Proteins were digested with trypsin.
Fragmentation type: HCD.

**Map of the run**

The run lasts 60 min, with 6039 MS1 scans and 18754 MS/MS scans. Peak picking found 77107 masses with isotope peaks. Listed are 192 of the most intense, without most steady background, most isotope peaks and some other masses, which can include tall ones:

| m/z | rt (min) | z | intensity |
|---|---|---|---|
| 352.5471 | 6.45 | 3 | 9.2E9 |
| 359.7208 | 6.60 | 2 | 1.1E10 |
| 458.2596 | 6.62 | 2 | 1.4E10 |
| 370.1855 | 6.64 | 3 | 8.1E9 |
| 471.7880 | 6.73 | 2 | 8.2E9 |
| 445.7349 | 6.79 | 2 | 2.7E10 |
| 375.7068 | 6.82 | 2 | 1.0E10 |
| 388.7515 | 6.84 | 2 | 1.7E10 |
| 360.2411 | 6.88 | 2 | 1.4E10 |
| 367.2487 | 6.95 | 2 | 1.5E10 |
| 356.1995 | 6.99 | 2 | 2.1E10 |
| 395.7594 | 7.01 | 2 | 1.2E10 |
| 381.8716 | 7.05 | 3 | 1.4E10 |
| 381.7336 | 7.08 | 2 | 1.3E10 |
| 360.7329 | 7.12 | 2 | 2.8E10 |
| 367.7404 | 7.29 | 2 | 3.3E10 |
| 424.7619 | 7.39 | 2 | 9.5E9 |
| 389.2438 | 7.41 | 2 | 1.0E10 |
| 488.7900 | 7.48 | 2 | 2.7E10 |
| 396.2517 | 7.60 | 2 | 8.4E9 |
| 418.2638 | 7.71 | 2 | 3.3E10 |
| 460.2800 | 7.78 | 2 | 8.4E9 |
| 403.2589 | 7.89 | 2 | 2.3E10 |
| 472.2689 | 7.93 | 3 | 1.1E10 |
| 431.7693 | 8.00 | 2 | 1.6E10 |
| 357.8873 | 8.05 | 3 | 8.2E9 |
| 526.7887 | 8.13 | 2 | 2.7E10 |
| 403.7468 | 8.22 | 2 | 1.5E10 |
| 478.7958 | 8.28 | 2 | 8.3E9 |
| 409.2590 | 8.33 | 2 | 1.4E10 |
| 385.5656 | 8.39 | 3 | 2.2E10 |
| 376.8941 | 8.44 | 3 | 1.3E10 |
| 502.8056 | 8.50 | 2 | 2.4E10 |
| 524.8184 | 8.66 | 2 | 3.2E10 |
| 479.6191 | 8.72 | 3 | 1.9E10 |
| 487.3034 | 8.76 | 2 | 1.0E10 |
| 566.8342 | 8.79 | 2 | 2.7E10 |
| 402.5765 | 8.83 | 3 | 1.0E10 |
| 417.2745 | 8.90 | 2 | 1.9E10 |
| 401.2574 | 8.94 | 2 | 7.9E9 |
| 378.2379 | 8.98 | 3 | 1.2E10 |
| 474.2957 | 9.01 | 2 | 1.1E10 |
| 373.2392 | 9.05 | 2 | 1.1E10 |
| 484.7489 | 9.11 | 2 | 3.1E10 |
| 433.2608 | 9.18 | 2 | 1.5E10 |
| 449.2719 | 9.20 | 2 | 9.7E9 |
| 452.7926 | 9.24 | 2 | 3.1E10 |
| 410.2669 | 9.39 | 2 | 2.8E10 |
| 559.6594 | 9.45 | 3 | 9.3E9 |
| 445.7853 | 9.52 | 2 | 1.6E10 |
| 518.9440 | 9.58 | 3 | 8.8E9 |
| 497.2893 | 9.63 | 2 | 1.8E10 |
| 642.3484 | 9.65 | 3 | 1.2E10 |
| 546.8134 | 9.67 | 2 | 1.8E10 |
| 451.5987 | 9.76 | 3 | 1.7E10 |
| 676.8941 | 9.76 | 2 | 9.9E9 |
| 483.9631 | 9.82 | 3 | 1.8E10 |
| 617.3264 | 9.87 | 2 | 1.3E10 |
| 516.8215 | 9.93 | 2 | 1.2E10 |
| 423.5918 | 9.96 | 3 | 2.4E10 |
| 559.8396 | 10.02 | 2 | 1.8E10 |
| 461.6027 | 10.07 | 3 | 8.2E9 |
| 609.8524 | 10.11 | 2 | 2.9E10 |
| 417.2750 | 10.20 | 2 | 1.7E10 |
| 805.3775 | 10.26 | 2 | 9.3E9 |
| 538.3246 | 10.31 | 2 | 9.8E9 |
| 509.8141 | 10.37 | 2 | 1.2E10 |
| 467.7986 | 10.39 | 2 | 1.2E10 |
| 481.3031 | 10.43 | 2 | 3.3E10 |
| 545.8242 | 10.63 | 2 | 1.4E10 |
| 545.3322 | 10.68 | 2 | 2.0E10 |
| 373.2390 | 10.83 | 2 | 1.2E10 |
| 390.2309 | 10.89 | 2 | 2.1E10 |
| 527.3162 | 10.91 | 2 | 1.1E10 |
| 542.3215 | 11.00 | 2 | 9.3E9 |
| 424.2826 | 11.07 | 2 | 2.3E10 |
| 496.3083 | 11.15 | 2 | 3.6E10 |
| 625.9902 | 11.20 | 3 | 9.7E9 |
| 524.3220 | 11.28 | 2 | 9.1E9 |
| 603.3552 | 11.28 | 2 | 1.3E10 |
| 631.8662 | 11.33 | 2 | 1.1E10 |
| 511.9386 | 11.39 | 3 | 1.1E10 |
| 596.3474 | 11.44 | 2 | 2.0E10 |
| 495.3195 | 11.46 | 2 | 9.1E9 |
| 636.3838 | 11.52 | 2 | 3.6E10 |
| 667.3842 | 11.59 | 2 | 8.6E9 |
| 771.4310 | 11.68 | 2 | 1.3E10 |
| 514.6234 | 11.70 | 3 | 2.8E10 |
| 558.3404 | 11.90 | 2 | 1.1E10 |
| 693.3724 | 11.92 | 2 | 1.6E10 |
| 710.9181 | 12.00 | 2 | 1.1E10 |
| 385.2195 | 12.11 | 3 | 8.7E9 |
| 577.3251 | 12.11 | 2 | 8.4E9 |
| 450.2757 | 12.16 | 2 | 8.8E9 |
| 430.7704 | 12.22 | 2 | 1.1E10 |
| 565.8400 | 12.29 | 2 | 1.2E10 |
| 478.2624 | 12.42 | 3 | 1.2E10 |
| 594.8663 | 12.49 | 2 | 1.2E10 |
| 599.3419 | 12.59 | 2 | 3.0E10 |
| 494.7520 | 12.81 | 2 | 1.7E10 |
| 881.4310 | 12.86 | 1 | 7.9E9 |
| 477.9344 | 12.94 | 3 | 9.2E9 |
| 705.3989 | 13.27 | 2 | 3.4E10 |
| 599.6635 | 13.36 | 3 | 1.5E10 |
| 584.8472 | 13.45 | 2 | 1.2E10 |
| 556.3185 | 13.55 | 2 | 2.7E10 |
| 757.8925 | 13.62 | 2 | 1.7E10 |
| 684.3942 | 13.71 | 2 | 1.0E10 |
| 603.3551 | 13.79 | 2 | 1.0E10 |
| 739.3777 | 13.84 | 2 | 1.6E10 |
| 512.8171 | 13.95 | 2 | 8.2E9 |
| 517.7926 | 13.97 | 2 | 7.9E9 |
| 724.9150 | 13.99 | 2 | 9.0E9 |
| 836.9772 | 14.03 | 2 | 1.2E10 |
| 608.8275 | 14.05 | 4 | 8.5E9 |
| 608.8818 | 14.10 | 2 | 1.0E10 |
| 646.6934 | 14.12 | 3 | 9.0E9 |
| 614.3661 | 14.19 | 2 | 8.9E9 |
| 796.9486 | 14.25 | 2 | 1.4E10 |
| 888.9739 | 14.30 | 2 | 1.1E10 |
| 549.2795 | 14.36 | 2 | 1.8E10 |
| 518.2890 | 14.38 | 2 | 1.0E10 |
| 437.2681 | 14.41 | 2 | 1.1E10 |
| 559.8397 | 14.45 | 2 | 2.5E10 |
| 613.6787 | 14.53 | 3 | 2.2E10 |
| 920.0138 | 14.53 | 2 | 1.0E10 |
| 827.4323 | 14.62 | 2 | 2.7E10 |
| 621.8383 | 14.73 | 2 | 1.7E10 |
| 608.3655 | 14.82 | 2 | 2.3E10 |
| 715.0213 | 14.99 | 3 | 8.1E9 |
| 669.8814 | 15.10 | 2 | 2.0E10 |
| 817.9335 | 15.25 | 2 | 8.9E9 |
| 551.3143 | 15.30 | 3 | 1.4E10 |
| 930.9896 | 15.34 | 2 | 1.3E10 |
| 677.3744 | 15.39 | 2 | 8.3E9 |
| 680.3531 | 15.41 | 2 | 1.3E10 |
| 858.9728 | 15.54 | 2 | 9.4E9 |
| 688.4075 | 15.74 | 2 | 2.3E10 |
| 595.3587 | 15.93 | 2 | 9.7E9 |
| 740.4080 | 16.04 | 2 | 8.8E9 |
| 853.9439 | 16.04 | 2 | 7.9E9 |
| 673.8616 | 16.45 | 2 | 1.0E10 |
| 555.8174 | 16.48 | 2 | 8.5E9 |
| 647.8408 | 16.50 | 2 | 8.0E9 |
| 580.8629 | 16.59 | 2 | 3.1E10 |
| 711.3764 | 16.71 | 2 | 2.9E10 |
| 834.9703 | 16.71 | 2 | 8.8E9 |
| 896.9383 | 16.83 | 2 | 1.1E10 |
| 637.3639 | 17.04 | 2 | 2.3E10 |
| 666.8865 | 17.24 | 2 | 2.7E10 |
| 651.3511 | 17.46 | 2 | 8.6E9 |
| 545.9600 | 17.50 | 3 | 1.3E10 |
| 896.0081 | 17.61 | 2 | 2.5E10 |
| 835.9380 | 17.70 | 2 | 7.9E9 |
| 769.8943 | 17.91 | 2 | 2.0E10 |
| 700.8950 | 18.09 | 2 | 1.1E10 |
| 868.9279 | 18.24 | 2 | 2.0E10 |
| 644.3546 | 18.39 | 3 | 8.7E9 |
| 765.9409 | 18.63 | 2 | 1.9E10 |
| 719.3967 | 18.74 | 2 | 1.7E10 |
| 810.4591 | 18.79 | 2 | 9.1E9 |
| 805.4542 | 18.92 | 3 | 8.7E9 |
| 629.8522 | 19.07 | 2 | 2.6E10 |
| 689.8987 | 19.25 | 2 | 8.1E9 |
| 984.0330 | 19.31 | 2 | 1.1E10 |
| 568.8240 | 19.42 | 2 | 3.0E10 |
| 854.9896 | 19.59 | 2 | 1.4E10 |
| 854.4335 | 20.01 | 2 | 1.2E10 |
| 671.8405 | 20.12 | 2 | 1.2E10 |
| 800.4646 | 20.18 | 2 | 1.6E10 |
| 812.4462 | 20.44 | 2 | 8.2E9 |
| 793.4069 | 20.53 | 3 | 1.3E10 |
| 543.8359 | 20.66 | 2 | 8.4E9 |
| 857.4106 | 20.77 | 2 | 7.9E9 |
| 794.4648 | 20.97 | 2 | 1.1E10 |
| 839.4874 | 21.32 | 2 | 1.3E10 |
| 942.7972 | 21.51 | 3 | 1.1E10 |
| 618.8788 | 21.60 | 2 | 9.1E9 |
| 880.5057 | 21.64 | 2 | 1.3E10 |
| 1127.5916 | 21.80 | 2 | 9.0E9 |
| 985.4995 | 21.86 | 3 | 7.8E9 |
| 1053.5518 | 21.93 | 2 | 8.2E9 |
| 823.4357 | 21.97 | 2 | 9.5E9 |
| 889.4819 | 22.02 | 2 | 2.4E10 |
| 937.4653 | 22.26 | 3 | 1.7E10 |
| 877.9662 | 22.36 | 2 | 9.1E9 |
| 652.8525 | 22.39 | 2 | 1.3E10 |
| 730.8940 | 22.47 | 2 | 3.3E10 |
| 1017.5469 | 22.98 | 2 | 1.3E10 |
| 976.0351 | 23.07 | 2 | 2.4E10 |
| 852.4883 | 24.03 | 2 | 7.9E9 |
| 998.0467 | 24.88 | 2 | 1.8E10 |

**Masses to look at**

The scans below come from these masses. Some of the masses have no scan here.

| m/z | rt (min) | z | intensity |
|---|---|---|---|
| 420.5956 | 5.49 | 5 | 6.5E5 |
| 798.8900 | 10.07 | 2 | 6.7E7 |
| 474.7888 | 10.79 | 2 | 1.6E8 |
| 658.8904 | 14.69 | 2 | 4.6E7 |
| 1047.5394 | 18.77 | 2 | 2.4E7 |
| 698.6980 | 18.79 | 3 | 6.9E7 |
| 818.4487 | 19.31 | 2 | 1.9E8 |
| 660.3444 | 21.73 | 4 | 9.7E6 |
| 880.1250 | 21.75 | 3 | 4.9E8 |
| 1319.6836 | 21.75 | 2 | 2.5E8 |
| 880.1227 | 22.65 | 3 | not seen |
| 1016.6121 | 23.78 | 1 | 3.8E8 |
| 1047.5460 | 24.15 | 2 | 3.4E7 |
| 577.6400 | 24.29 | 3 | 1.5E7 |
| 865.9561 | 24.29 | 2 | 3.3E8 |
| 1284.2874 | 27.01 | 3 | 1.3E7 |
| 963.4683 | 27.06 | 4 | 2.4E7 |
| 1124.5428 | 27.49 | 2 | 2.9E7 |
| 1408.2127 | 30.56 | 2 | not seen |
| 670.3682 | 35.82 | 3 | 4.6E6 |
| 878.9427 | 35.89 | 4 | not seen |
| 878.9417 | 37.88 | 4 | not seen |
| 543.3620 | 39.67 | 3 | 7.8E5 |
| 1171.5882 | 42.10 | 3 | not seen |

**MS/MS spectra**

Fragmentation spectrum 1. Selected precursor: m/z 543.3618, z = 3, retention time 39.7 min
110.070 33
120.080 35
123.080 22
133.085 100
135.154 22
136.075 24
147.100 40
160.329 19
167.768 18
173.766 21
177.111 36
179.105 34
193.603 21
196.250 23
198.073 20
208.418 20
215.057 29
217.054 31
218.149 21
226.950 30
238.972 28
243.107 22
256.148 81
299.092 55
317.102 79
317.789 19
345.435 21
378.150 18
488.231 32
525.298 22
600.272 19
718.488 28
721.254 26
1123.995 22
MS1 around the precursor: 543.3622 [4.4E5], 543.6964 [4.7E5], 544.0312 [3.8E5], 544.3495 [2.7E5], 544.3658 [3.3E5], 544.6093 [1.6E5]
Annotated peaks: no assignments
Proposed peptide: no reliable match

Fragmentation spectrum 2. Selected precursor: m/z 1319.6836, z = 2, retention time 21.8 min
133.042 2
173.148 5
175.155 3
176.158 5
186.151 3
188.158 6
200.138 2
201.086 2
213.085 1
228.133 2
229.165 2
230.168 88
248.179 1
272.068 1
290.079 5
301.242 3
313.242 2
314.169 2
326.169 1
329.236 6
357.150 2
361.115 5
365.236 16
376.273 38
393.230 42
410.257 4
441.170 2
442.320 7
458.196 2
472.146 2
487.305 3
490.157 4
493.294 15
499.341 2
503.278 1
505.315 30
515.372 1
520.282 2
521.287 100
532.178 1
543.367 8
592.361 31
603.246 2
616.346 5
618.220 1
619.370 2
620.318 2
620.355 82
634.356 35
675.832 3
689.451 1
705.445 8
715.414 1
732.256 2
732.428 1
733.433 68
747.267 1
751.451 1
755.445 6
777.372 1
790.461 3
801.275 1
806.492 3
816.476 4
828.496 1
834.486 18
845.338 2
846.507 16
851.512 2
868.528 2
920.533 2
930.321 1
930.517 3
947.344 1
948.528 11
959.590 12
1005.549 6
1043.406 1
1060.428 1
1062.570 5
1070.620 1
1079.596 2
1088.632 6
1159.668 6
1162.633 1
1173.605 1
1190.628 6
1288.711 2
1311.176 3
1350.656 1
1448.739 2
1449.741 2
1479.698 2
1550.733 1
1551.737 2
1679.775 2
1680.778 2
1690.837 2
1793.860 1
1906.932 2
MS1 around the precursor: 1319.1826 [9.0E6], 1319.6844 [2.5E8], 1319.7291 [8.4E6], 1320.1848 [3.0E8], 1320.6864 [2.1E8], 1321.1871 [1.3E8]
Annotated peaks: 376.273 = y1, 505.315 = y2, 634.356 = y3, 846.507 = y5, 959.590 = y6, 1088.632 = y7, 1159.668 = y8, 1288.711 = y9, 1448.739 = y10, 1690.837 = y13, 393.230 = b1, 521.287 = b2, 620.355 = b3, 733.433 = b4, 834.486 = b5, 948.528 = b6, 1005.549 = b7, 1062.570 = b8, 1190.628 = b9, 1350.656 = b10, 1479.698 = b11, 1550.733 = b12, 1679.775 = b13, 487.305 = y2-H2O, 616.346 = y3-H2O, 715.414 = y4-H2O, 828.496 = y5-H2O, 1070.620 = y7-H2O, 503.278 = b2-H2O, 816.476 = b5-H2O, 930.517 = b6-H2O, 1173.605 = b9-NH3, 365.236 = a1, 493.294 = a2, 592.361 = a3, 705.445 = a4, 806.492 = a5, 920.533 = a6, 1162.633 = a9, 1311.176 = p-NH3++, 200.138 = int(QV-CO), 201.086 = int(EA), 228.133 = int(QV), 272.068 = int(C(cam)E-H2O), 290.079 = int(C(cam)E), 314.169 = int(AEL), 357.150 = int(NGGQ), 361.115 = int(C(cam)EA), 490.157 = int(C(cam)EAE), 133.042 = immonium C(cam), 230.168 = intact tag, 1449.741 = y10 M+1, 1551.737 = b12 M+1, 1680.778 = b13 M+1
Proposed peptide: (tmt)-YQVITNGGQC(cam)EAELIVEEK(tmt)
How sure: 99%

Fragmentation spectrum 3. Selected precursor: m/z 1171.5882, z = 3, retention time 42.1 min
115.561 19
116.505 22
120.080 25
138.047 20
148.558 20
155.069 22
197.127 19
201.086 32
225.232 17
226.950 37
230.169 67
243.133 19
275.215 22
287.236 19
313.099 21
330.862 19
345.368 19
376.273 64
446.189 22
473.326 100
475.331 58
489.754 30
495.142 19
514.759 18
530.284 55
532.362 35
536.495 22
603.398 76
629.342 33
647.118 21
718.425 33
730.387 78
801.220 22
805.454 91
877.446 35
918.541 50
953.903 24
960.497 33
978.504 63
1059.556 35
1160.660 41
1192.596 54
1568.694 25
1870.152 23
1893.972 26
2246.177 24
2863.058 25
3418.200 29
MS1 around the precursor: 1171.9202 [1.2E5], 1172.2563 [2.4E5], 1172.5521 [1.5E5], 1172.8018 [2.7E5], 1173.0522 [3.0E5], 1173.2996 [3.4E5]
Annotated peaks: 376.273 = y1, 532.362 = y3, 603.398 = y4, 718.425 = y5, 805.454 = y6, 918.541 = y7, 1160.660 = y9, 629.342 = b5, 730.387 = b6, 877.446 = b7, 978.504 = b8, 1192.596 = b10, 1568.694 = b13, 960.497 = b8-H2O, 1059.556 = b9-H2O, 201.086 = int(EA), 243.133 = int(EL), 120.080 = immonium F, 230.169 = intact tag
Proposed peptide: (tmt)-AGEAATFTVDC(cam)SEAGEAELTIEILSDAGVK(tmt)
How sure: 90%

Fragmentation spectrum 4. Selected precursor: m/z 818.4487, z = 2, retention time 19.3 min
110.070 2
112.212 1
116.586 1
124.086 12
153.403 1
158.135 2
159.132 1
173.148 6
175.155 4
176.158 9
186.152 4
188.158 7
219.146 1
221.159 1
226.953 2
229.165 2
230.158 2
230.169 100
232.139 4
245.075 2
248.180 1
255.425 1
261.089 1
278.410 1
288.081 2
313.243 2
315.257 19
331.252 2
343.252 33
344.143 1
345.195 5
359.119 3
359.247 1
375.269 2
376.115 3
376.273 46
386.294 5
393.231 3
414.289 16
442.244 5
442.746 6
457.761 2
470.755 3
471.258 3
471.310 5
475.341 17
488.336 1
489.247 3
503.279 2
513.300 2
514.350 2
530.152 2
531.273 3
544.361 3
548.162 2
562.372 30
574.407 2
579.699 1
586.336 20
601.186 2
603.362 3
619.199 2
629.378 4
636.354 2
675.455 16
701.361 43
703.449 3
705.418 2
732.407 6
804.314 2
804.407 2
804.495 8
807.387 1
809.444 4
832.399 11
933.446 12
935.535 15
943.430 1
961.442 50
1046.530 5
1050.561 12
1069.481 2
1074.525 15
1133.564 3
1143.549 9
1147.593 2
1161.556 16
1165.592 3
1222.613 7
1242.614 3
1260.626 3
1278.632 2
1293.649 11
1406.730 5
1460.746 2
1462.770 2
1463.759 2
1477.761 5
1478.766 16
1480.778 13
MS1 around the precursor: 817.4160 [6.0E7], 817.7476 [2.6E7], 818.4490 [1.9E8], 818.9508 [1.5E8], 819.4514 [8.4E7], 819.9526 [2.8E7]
Annotated peaks: 376.273 = y1, 475.341 = y2, 562.372 = y3, 675.455 = y4, 804.495 = y5, 935.535 = y6, 1050.561 = y7, 1165.592 = y8, 1222.613 = y9, 1293.649 = y10, 343.252 = b1, 414.289 = b2, 471.310 = b3, 586.336 = b4, 701.361 = b5, 832.399 = b6, 961.442 = b7, 1074.525 = b8, 1161.556 = b9, 1260.626 = b10, 359.247 = y1-NH3, 544.361 = y3-H2O, 943.430 = b7-H2O, 1143.549 = b9-H2O, 1242.614 = b10-H2O, 315.257 = a1, 386.294 = a2, 804.407 = a6, 933.446 = a7, 1046.530 = a8, 1133.564 = a9, 809.444 = p-H2O++, 261.089 = int(ME), 288.081 = int(GDD), 359.119 = int(AGDD), 376.115 = int(DME), 230.169 = intact tag
Proposed peptide: (tmt)-LAGDDMEISVK(tmt)
How sure: 99%

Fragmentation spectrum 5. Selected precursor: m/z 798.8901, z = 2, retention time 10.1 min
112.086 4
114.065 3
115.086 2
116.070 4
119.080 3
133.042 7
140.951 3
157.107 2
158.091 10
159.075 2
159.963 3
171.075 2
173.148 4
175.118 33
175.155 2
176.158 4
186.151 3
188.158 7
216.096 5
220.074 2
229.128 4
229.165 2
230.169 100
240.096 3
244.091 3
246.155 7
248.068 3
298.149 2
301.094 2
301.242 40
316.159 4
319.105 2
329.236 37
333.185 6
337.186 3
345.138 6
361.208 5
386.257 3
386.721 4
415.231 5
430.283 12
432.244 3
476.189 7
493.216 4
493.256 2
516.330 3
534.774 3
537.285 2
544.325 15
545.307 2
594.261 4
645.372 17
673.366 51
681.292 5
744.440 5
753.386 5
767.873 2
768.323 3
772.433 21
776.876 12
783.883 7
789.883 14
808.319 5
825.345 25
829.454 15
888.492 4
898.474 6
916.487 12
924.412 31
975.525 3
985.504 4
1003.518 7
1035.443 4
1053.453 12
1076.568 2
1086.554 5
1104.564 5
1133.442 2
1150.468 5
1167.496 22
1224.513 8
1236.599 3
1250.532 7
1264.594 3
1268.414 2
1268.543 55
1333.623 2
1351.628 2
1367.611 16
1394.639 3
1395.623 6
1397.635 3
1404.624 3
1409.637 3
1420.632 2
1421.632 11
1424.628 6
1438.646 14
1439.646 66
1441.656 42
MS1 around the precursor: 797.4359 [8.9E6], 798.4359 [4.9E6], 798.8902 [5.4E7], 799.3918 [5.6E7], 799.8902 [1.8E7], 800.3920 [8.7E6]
Annotated peaks: 175.118 = y1, 246.155 = y2, 333.185 = y3, 493.216 = y4, 594.261 = y5, 681.292 = y6, 768.323 = y7, 825.345 = y8, 924.412 = y9, 1053.453 = y10, 1167.496 = y11, 1268.543 = y12, 329.236 = b1, 430.283 = b2, 544.325 = b3, 673.366 = b4, 772.433 = b5, 829.454 = b6, 916.487 = b7, 1003.518 = b8, 1104.564 = b9, 1264.594 = b10, 1351.628 = b11, 157.107 = y1-H2O, 158.091 = y1-NH3, 229.128 = y2-NH3, 316.159 = y3-NH3, 476.189 = y4-NH3, 808.319 = y8-NH3, 1035.443 = y10-H2O, 1150.468 = y11-NH3, 1250.532 = y12-H2O, 898.474 = b7-H2O, 985.504 = b8-H2O, 1086.554 = b9-H2O, 1333.623 = b11-H2O, 301.242 = a1, 516.330 = a3, 645.372 = a4, 744.440 = a5, 888.492 = a7, 975.525 = a8, 1076.568 = a9, 1236.599 = a10, 789.883 = p-H2O++, 159.075 = int(SA), 216.096 = int(TN), 220.074 = int(C(cam)S-CO), 244.091 = int(NE), 248.068 = int(C(cam)S), 301.094 = int(C(cam)SA-H2O), 319.105 = int(C(cam)SA), 345.138 = int(TNE), 112.086 = immonium R-NH3, 133.042 = immonium C(cam), 230.169 = intact tag
Proposed peptide: (tmt)-VTNEVGSSTC(cam)SAR
How sure: 99%

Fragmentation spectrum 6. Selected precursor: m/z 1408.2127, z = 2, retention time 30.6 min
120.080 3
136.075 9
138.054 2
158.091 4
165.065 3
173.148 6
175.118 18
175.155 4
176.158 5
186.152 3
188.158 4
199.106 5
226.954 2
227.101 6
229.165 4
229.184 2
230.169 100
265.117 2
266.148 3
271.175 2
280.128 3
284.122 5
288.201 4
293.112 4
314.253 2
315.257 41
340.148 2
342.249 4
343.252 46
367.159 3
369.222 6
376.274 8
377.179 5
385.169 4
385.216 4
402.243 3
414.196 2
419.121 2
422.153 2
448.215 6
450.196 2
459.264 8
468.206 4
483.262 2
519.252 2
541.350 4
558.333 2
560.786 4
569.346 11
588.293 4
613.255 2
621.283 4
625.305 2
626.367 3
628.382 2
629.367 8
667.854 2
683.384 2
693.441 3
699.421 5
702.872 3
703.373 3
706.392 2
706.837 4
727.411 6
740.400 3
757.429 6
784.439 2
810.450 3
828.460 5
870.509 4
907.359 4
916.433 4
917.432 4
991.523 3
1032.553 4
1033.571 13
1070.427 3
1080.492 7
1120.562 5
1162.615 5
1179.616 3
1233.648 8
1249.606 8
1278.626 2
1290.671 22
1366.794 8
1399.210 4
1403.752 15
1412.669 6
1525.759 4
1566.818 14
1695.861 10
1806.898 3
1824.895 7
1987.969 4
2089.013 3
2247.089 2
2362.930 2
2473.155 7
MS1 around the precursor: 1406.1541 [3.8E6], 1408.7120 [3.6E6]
Annotated peaks: 175.118 = y1, 288.201 = y2, 402.243 = y3, 459.264 = y4, 558.333 = y5, 629.367 = y6, 757.429 = y7, 870.509 = y8, 1033.571 = y9, 1162.615 = y10, 1233.648 = y11, 1290.671 = y12, 1403.752 = y13, 1566.818 = y14, 1695.861 = y15, 1824.895 = y16, 1987.969 = y17, 2089.013 = y18, 2247.089 = y20, 2473.155 = y22, 343.252 = b1, 569.346 = b3, 626.367 = b4, 727.411 = b5, 828.460 = b6, 991.523 = b7, 1120.562 = b8, 1249.606 = b9, 1412.669 = b10, 1525.759 = b11, 158.091 = y1-NH3, 271.175 = y2-NH3, 385.216 = y3-NH3, 740.400 = y7-NH3, 1806.898 = y16-H2O, 810.450 = b6-H2O, 315.257 = a1, 541.350 = a3, 699.421 = a5, 1399.210 = p-H2O++, 199.106 = int(PE-CO), 227.101 = int(PE), 265.117 = int(TY), 284.122 = int(PEG), 293.112 = int(YE), 385.169 = int(PEGT), 422.153 = int(YEE), 136.075 = immonium Y, 230.169 = intact tag
Proposed peptide: (tmt)-LPEGTTYEEYLGAEYLQAVGNIR
How sure: 99%

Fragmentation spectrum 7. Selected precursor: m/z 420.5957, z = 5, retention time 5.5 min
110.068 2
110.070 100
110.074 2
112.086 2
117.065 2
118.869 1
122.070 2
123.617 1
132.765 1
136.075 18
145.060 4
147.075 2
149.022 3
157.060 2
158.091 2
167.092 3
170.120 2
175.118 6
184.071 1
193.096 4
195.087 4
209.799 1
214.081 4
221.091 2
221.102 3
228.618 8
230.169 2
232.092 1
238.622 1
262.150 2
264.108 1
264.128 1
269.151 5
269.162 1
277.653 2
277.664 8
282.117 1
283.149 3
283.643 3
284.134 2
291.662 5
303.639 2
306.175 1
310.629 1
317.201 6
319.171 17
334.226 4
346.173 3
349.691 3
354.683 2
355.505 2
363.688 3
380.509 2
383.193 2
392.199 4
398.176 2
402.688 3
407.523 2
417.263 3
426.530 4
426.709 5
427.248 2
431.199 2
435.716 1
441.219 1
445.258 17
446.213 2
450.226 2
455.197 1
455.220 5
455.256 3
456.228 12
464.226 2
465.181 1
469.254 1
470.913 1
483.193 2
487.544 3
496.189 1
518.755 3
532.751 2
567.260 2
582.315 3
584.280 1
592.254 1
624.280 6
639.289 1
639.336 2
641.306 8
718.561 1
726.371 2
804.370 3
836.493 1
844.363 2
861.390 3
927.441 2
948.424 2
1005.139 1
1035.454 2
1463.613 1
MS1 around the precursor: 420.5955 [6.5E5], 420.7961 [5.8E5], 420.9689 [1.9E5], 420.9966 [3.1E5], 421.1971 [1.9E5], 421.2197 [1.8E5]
Annotated peaks: 175.118 = y1, 262.150 = y2, 319.171 = y3, 456.228 = y4, 228.618 = y4++, 584.280 = y5, 641.306 = y6, 804.370 = y7, 402.688 = y7++, 861.390 = y8, 431.199 = y8++, 948.424 = y9, 1035.454 = y10, 487.544 = y15+++, 317.201 = b1, 445.258 = b2, 582.315 = b3, 291.662 = b3++, 639.336 = b4, 726.371 = b5, 363.688 = b5++, 392.199 = b6++, 435.716 = b7++, 927.441 = b8, 464.226 = b8++, 532.751 = b9++, 355.505 = b9+++, 158.091 = y1-NH3, 567.260 = y5-NH3, 283.643 = y5-H2O++, 284.134 = y5-NH3++, 624.280 = y6-NH3, 844.363 = y8-NH3, 427.248 = b2-H2O, 283.149 = b3-NH3++, 354.683 = b5-H2O++, 383.193 = b6-H2O++, 426.709 = b7-H2O++, 455.220 = b8-H2O++, 639.289 = b12-H2O++, 417.263 = a2, 117.065 = int(GS-CO), 145.060 = int(GS), 167.092 = int(HG-CO), 193.096 = int(GY-CO), 195.087 = int(HG), 214.081 = int(SGS-H2O), 221.091 = int(GY), 232.092 = int(SGS), 264.108 = int(HGS-H2O), 282.117 = int(HGS), 110.070 = immonium H, 112.086 = immonium R-NH3, 136.075 = immonium Y, 230.169 = intact tag
Proposed peptide: (tmt)-SQHGSGSGHSSGYGQHGSR
How sure: 99%

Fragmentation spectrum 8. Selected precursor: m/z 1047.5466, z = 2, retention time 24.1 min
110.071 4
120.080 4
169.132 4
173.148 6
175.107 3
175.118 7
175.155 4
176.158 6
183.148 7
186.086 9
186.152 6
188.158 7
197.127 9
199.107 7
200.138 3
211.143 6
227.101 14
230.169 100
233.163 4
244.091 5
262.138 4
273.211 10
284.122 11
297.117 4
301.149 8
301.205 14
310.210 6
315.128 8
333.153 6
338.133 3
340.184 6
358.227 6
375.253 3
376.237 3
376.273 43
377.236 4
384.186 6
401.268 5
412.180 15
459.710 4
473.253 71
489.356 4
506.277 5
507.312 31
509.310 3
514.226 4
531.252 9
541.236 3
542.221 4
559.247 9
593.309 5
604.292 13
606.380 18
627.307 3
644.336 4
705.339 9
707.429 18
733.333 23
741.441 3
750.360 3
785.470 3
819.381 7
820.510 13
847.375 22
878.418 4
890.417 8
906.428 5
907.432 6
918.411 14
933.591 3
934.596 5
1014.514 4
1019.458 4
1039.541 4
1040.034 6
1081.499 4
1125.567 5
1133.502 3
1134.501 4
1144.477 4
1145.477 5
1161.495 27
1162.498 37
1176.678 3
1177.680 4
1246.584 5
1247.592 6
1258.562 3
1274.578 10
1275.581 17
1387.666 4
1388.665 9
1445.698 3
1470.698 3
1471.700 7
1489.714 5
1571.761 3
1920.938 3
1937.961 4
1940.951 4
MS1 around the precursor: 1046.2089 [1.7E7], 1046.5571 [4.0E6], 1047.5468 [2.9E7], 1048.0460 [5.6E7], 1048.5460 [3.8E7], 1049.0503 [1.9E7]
Annotated peaks: 376.273 = y1, 507.312 = y2, 606.380 = y3, 707.429 = y4, 820.510 = y5, 933.591 = y6, 1176.678 = y8, 301.205 = b1, 358.227 = b2, 473.253 = b3, 604.292 = b4, 733.333 = b5, 847.375 = b6, 918.411 = b7, 1161.495 = b9, 1274.578 = b10, 1387.666 = b11, 1144.477 = b9-NH3, 1470.698 = b12-H2O, 273.211 = a1, 705.339 = a5, 819.381 = a6, 890.417 = a7, 1133.502 = a9, 1246.584 = a10, 297.117 = int(ENA-H2O), 315.128 = int(ENA), 230.169 = intact tag, 1134.501 = a9 M+1, 1145.477 = b9-NH3 M+1, 1162.498 = b9 M+1, 1177.680 = y8 M+1, 1247.592 = a10 M+1
Proposed peptide: (tmt)-AGDMENAENILTVMK(tmt)
How sure: 99%

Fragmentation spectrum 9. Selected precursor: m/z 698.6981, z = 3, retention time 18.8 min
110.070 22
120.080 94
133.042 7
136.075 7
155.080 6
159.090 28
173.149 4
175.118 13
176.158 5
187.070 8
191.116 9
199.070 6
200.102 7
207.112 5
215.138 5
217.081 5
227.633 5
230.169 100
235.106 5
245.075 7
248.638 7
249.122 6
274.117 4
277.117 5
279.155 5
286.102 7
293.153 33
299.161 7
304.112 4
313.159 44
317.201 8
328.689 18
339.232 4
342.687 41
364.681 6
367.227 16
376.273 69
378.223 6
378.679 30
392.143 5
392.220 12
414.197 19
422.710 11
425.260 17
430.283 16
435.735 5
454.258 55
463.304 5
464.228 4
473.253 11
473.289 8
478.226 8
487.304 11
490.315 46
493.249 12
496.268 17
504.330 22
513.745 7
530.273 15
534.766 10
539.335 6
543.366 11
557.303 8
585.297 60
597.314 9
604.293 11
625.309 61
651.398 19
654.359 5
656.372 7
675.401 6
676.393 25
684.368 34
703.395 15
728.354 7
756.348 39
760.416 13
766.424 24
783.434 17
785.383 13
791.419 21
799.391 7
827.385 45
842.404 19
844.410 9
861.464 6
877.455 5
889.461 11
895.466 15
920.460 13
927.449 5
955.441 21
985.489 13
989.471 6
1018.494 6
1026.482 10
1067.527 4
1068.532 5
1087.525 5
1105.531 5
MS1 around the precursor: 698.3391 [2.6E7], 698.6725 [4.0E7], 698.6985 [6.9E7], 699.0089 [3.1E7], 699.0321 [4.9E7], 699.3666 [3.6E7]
Annotated peaks: 376.273 = y1, 504.330 = y2, 651.398 = y3, 766.424 = y4, 895.466 = y5, 317.201 = b1, 454.258 = b2, 227.633 = b2++, 585.297 = b3, 293.153 = b3++, 684.368 = b4, 342.687 = b4++, 783.434 = b5, 392.220 = b5++, 435.735 = b6++, 985.489 = b7, 493.249 = b7++, 487.304 = y2-NH3, 877.455 = y5-H2O, 496.268 = y6-NH3++, 1068.532 = b8-H2O, 534.766 = b8-H2O++, 557.303 = a3, 656.372 = a4, 286.102 = int(SDT-H2O), 304.112 = int(SDT), 392.143 = int(EDF), 110.070 = immonium H, 120.080 = immonium F, 230.169 = intact tag
Proposed peptide: (tmt)-SHMVVSDTLEDFQK(tmt)
How sure: 99%

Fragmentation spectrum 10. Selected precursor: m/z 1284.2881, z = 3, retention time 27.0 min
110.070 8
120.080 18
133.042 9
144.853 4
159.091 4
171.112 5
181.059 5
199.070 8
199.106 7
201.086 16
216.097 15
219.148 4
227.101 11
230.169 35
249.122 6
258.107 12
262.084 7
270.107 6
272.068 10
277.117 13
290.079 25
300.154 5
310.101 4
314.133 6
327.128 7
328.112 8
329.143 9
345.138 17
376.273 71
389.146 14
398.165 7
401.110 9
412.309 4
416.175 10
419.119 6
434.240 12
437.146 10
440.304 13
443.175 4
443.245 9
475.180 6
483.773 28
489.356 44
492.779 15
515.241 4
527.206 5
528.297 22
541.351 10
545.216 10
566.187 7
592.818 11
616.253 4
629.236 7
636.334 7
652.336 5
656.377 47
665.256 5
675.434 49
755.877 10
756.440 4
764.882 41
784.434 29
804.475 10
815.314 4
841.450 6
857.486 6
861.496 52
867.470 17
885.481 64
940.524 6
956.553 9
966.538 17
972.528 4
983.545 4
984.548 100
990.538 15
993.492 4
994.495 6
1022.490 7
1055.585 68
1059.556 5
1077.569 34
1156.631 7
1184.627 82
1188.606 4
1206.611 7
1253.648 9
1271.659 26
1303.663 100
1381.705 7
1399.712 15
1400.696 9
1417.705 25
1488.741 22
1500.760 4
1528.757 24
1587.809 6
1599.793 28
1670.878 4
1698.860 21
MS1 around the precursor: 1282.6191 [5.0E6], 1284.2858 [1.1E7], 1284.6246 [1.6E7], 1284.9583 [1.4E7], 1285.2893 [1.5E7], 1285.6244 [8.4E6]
Annotated peaks: 376.273 = y1, 489.356 = y2, 675.434 = y3, 804.475 = y4, 861.496 = y5, 990.538 = y6, 1077.569 = y7, 1206.611 = y8, 1303.663 = y9, 652.336 = y9++, 1417.705 = y10, 1488.741 = y11, 1587.809 = y12, 440.304 = b2, 541.351 = b3, 656.377 = b4, 784.434 = b5, 885.481 = b6, 984.548 = b7, 1055.585 = b8, 1184.627 = b9, 1271.659 = b10, 1399.712 = b11, 1528.757 = b12, 1599.793 = b13, 1698.860 = b14, 972.528 = y6-H2O, 1059.556 = y7-H2O, 1188.606 = y8-H2O, 867.470 = b6-H2O, 966.538 = b7-H2O, 1253.648 = b10-H2O, 1381.705 = b11-H2O, 412.309 = a2, 756.440 = a5, 857.486 = a6, 956.553 = a7, 1156.631 = a9, 1500.760 = a12, 1670.878 = a14, 171.112 = int(VA), 199.106 = int(PE-CO), 201.086 = int(AE), 216.097 = int(SQ), 227.101 = int(PE), 249.122 = int(FE-CO), 258.107 = int(QE), 262.084 = int(EC(cam)-CO), 272.068 = int(EC(cam)-H2O), 277.117 = int(FE), 290.079 = int(EC(cam)), 300.154 = int(VAE), 314.133 = int(PES), 327.128 = int(TDQ-H2O), 329.143 = int(QEA), 345.138 = int(TDQ), 389.146 = int(C(cam)EV), 401.110 = int(EC(cam)E-H2O), 416.175 = int(AESQ), 419.119 = int(EC(cam)E), 437.146 = int(FEC(cam)), 443.175 = int(PESE), 566.187 = int(FEC(cam)E), 629.236 = int(PESEGE), 120.080 = immonium F, 133.042 = immonium C(cam), 159.091 = immonium W, 230.169 = intact tag
Proposed peptide: (tmt)-PLTDQTVAESQEAVFEC(cam)EVANPESEGEWLK(tmt)
How sure: 99%

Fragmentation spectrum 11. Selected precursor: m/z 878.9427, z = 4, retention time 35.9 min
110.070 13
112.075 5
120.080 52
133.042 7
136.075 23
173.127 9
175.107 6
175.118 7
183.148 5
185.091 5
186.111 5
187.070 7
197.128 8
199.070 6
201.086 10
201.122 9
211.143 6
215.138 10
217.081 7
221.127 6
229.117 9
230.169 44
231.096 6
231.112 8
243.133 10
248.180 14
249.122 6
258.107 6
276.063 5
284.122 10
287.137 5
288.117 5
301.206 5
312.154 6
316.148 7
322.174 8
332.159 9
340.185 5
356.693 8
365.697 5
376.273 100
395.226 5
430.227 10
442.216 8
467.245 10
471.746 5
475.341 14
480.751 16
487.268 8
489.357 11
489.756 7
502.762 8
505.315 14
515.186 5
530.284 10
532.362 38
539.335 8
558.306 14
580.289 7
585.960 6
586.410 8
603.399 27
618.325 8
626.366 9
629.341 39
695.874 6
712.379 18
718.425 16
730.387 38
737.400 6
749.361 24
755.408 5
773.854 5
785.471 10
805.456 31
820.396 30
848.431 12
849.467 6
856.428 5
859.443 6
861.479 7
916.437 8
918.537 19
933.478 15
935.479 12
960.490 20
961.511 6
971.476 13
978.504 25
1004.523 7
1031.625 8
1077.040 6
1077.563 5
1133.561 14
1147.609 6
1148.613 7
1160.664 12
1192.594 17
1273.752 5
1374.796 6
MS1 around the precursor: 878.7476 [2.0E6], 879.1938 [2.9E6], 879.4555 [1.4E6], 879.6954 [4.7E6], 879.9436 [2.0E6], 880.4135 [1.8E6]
Same neutral mass as scan 3, in a different charge state, but 6 min earlier. Shared peaks include scan 3's b10, y1, y3, y4, y5, y6, y7 and y9.
Annotated peaks: 376.273 = y1, 475.341 = y2, 532.362 = y3, 603.399 = y4, 718.425 = y5, 805.456 = y6, 918.537 = y7, 1031.625 = y8, 1160.664 = y9, 1273.752 = y10, 1374.796 = y11, 301.206 = b1, 487.268 = b3, 558.306 = b4, 629.341 = b5, 730.387 = b6, 978.504 = b8, 1077.563 = b9, 1192.594 = b10, 712.379 = b6-H2O, 859.443 = b7-H2O, 960.490 = b8-H2O, 173.127 = int(TV-CO), 187.070 = int(GE), 197.128 = int(LT-H2O), 199.070 = int(SE-H2O), 201.086 = int(EA), 201.122 = int(TV), 215.138 = int(LT), 217.081 = int(SE), 221.127 = int(TF-CO), 231.112 = int(TF-H2O), 243.133 = int(EL), 249.122 = int(TF), 258.107 = int(GEA), 276.063 = int(DC(cam)), 288.117 = int(SEA), 316.148 = int(TVD), 120.080 = immonium F, 133.042 = immonium C(cam), 230.169 = intact tag
Proposed peptide: (tmt)-AGEAATFTVDC(cam)SEAGEAELTIEILSDAGVK(tmt)
How sure: 99%

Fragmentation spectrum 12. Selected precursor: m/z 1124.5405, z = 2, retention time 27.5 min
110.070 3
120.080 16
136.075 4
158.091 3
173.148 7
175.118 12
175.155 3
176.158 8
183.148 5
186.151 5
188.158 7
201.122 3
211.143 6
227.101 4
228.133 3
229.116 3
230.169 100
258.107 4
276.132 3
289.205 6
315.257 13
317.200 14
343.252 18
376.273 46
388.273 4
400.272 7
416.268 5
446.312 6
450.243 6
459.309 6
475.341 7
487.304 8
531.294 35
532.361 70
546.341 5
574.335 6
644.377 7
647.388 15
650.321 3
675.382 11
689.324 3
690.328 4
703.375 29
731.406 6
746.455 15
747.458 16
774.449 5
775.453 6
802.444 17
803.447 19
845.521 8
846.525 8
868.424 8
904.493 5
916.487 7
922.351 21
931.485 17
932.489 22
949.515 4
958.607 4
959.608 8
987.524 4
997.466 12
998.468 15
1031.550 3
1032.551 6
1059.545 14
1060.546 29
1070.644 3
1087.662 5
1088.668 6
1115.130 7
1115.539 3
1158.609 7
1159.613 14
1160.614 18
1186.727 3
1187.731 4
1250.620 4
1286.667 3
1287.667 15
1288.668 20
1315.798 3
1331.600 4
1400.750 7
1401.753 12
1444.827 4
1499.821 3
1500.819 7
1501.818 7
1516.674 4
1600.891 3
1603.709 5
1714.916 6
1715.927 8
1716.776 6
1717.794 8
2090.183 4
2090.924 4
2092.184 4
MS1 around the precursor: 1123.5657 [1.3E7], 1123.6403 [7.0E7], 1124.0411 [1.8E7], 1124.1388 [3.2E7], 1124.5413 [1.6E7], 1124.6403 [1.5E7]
Annotated peaks: 175.118 = y1, 450.243 = y3, 650.321 = y5, 868.424 = y7, 997.466 = y8, 317.200 = b1, 416.268 = b2, 531.294 = b3, 644.377 = b4, 731.406 = b5, 916.487 = b7, 987.524 = b8, 158.091 = y1-NH3, 289.205 = a1, 388.273 = a2, 120.080 = immonium F, 230.169 = intact tag, 998.468 = y8 M+1
Proposed peptide: (tmt)-SVDLSGQAFDEAFAEFQR at M+2
How sure: 45%
Could also be: (tmt)-SVDLSGQ(deam)AFDEAFAEFQR at M+1 (40%)

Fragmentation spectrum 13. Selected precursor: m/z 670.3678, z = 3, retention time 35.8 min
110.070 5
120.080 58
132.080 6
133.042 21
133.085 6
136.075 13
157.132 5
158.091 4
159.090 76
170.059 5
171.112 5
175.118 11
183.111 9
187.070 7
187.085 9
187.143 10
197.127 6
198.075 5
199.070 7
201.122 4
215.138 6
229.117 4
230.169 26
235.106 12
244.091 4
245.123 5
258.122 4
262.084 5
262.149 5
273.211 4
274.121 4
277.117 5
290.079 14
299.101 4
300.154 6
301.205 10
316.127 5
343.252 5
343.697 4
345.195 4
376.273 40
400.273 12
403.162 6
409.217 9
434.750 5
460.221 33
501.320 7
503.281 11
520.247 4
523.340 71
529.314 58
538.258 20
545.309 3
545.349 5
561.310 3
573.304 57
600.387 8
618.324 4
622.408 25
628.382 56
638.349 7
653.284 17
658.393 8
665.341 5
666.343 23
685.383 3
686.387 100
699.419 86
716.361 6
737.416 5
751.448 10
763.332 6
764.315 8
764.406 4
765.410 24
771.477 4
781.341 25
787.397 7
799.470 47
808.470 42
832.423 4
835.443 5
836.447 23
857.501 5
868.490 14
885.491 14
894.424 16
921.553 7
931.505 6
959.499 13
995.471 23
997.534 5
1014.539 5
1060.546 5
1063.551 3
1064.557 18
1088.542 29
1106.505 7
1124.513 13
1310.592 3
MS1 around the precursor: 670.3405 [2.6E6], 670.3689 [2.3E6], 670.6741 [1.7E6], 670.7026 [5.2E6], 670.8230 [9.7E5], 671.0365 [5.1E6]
Annotated peaks: 376.273 = y1, 523.340 = y2, 622.408 = y3, 751.448 = y4, 808.470 = y5, 921.553 = y6, 345.195 = b1, 460.221 = b2, 573.304 = b3, 686.387 = b4, 799.470 = b5, 959.499 = b6, 1088.542 = b7, 545.309 = a3, 658.393 = a4, 771.477 = a5, 931.505 = a6, 1060.546 = a7, 300.154 = int(EIG), 403.162 = int(IC(cam)E), 120.080 = immonium F, 133.042 = immonium C(cam), 230.169 = intact tag
Proposed peptide: (tmt)-DDIIIC(cam)EIGEVFK(tmt)
How sure: 99%
Looks chimeric with: (tmt)-AVEVAWETLQDEFSR (3+, m/z 670.34): 175.118 = y1, 262.149 = y2, 400.273 = b2, 409.217 = y3, 529.314 = b3, 538.258 = y4, 628.382 = b4, 653.284 = y5, 699.419 = b5, 781.341 = y6, 885.491 = b6, 894.424 = y7, 995.471 = y8, 1014.539 = b7, 1124.513 = y9, 1310.592 = y10

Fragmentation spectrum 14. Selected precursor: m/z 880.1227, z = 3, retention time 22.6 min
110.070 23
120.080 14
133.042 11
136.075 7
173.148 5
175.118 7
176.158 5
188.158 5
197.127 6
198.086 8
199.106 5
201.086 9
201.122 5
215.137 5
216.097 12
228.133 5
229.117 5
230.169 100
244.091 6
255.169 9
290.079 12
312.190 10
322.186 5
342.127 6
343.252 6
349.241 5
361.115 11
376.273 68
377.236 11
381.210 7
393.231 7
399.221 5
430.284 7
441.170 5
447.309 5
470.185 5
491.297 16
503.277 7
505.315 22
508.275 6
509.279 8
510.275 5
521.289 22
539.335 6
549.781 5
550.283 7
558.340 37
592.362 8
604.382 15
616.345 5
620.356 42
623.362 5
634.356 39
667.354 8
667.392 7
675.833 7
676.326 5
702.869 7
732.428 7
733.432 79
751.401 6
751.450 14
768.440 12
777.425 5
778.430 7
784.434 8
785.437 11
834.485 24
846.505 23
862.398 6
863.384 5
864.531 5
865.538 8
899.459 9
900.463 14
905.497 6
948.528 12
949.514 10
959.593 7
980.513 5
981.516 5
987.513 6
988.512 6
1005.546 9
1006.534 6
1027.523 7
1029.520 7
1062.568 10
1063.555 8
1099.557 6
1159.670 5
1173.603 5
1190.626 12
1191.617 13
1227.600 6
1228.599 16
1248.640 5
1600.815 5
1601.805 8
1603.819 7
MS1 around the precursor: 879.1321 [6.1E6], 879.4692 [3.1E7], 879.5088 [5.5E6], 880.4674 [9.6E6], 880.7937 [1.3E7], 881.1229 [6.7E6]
The same neutral mass as scan 2, at another charge. The peaks in common include scan 2's b8, b9, y1, y2, y3, y5, y6 and y8.
Annotated peaks: 376.273 = y1, 505.315 = y2, 634.356 = y3, 846.505 = y5, 959.593 = y6, 1159.670 = y8, 393.231 = b1, 521.289 = b2, 620.356 = b3, 733.432 = b4, 834.485 = b5, 948.528 = b6, 1005.546 = b7, 1062.568 = b8, 1190.626 = b9, 616.345 = y3-H2O, 503.277 = b2-H2O, 1173.603 = b9-NH3, 592.362 = a3, 361.115 = int(C(cam)EA), 133.042 = immonium C(cam), 136.075 = immonium Y, 230.169 = intact tag
Proposed peptide: (tmt)-YQVITNGGQC(cam)EAELIVEEK(tmt)
How sure: 99%

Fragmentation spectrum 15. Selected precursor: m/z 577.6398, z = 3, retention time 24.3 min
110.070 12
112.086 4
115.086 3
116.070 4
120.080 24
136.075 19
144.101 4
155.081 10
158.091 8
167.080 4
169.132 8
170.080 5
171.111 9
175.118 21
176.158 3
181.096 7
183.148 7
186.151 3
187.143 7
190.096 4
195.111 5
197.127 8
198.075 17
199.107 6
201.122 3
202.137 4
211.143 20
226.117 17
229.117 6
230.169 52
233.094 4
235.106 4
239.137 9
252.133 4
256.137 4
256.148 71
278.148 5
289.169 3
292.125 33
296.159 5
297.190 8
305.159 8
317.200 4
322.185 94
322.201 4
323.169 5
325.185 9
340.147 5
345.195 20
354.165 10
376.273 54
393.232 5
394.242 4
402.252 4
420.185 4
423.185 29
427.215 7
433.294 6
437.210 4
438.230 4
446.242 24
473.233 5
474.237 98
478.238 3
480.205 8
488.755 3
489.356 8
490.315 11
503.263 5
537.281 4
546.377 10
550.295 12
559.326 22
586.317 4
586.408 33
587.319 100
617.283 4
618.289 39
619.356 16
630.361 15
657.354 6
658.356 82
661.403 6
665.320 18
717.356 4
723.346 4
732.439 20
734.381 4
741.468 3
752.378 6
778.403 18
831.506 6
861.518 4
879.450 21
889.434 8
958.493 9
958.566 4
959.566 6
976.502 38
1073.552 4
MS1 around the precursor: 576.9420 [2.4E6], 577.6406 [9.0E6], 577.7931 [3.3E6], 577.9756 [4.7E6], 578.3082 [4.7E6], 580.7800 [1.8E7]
Annotated peaks: 175.118 = y1, 322.185 = y2, 437.210 = y3, 550.295 = y4, 665.320 = y5, 778.403 = y6, 879.450 = y7, 976.502 = y8, 488.755 = y8++, 1073.552 = y9, 537.281 = y9++, 345.195 = b1, 474.237 = b2, 587.319 = b3, 658.356 = b4, 158.091 = y1-NH3, 305.159 = y2-NH3, 420.185 = y3-NH3, 958.493 = y8-H2O, 317.200 = a1, 446.242 = a2, 559.326 = a3, 630.361 = a4, 171.111 = int(PT-CO), 181.096 = int(PT-H2O), 195.111 = int(PP), 199.107 = int(PT), 201.122 = int(LD-CO), 229.117 = int(LD), 278.148 = int(PPT-H2O), 296.159 = int(PPT), 427.215 = int(PTLD), 112.086 = immonium R-NH3, 120.080 = immonium F, 230.169 = intact tag
Proposed peptide: (tmt)-DELAPPTLDLDFR
How sure: 99%

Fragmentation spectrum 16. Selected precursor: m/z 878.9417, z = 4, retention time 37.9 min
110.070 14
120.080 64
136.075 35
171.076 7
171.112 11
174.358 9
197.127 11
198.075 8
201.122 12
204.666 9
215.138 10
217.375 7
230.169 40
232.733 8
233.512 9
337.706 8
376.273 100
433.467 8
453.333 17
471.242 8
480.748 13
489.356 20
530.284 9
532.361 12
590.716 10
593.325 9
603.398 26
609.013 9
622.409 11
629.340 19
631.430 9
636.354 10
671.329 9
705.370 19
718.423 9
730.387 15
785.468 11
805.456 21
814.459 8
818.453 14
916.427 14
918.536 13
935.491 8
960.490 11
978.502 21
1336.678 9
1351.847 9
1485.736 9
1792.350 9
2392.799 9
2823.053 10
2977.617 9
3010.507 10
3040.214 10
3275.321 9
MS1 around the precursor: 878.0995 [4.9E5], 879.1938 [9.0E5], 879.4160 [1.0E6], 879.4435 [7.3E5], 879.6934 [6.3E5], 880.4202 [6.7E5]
The same precursor as scan 11, but 2 min later. The peaks in common include that scan's b6, b8, y1, y3, y4, y5, y6 and y7.
Annotated peaks: 376.273 = y1, 532.361 = y3, 603.398 = y4, 718.423 = y5, 805.456 = y6, 918.536 = y7, 629.340 = b5, 730.387 = b6, 978.502 = b8, 960.490 = b8-H2O, 120.080 = immonium F, 230.169 = intact tag
Proposed peptide: (tmt)-AGEAATFTVDC(cam)SEAGEAELTIEILSDAGVK(tmt)
How sure: 90%

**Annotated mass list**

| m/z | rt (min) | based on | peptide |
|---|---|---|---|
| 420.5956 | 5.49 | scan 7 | (tmt)-SQHGSGSGHSSGYGQHGSR |
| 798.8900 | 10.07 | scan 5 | (tmt)-VTNEVGSSTC(cam)SAR |
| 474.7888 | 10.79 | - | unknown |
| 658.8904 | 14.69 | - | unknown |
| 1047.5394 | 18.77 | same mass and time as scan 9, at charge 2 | (tmt)-SHMVVSDTLEDFQK(tmt) |
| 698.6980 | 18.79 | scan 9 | (tmt)-SHMVVSDTLEDFQK(tmt) |
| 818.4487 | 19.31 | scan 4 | (tmt)-LAGDDMEISVK(tmt) |
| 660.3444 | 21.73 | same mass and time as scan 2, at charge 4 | (tmt)-YQVITNGGQC(cam)EAELIVEEK(tmt) |
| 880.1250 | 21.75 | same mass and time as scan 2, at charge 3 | (tmt)-YQVITNGGQC(cam)EAELIVEEK(tmt) |
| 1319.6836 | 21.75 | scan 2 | (tmt)-YQVITNGGQC(cam)EAELIVEEK(tmt) |
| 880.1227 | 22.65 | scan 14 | (tmt)-YQVITNGGQC(cam)EAELIVEEK(tmt) |
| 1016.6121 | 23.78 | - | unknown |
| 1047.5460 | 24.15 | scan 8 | (tmt)-AGDMENAENILTVMK(tmt) |
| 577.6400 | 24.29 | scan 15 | (tmt)-DELAPPTLDLDFR |
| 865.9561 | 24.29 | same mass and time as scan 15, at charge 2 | (tmt)-DELAPPTLDLDFR |
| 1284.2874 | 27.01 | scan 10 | (tmt)-PLTDQTVAESQEAVFEC(cam)EVANPESEGEWLK(tmt) |
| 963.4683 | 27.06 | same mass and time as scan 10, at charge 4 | (tmt)-PLTDQTVAESQEAVFEC(cam)EVANPESEGEWLK(tmt) |
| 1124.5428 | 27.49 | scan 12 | (tmt)-SVDLSGQAFDEAFAEFQR at M+2 (uncertain) |
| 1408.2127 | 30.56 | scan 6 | (tmt)-LPEGTTYEEYLGAEYLQAVGNIR |
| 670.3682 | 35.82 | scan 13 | (tmt)-DDIIIC(cam)EIGEVFK(tmt) |
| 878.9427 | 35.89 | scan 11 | (tmt)-AGEAATFTVDC(cam)SEAGEAELTIEILSDAGVK(tmt) |
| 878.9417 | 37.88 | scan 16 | (tmt)-AGEAATFTVDC(cam)SEAGEAELTIEILSDAGVK(tmt) |
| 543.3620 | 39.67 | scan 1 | unknown |
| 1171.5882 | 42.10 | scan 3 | (tmt)-AGEAATFTVDC(cam)SEAGEAELTIEILSDAGVK(tmt) |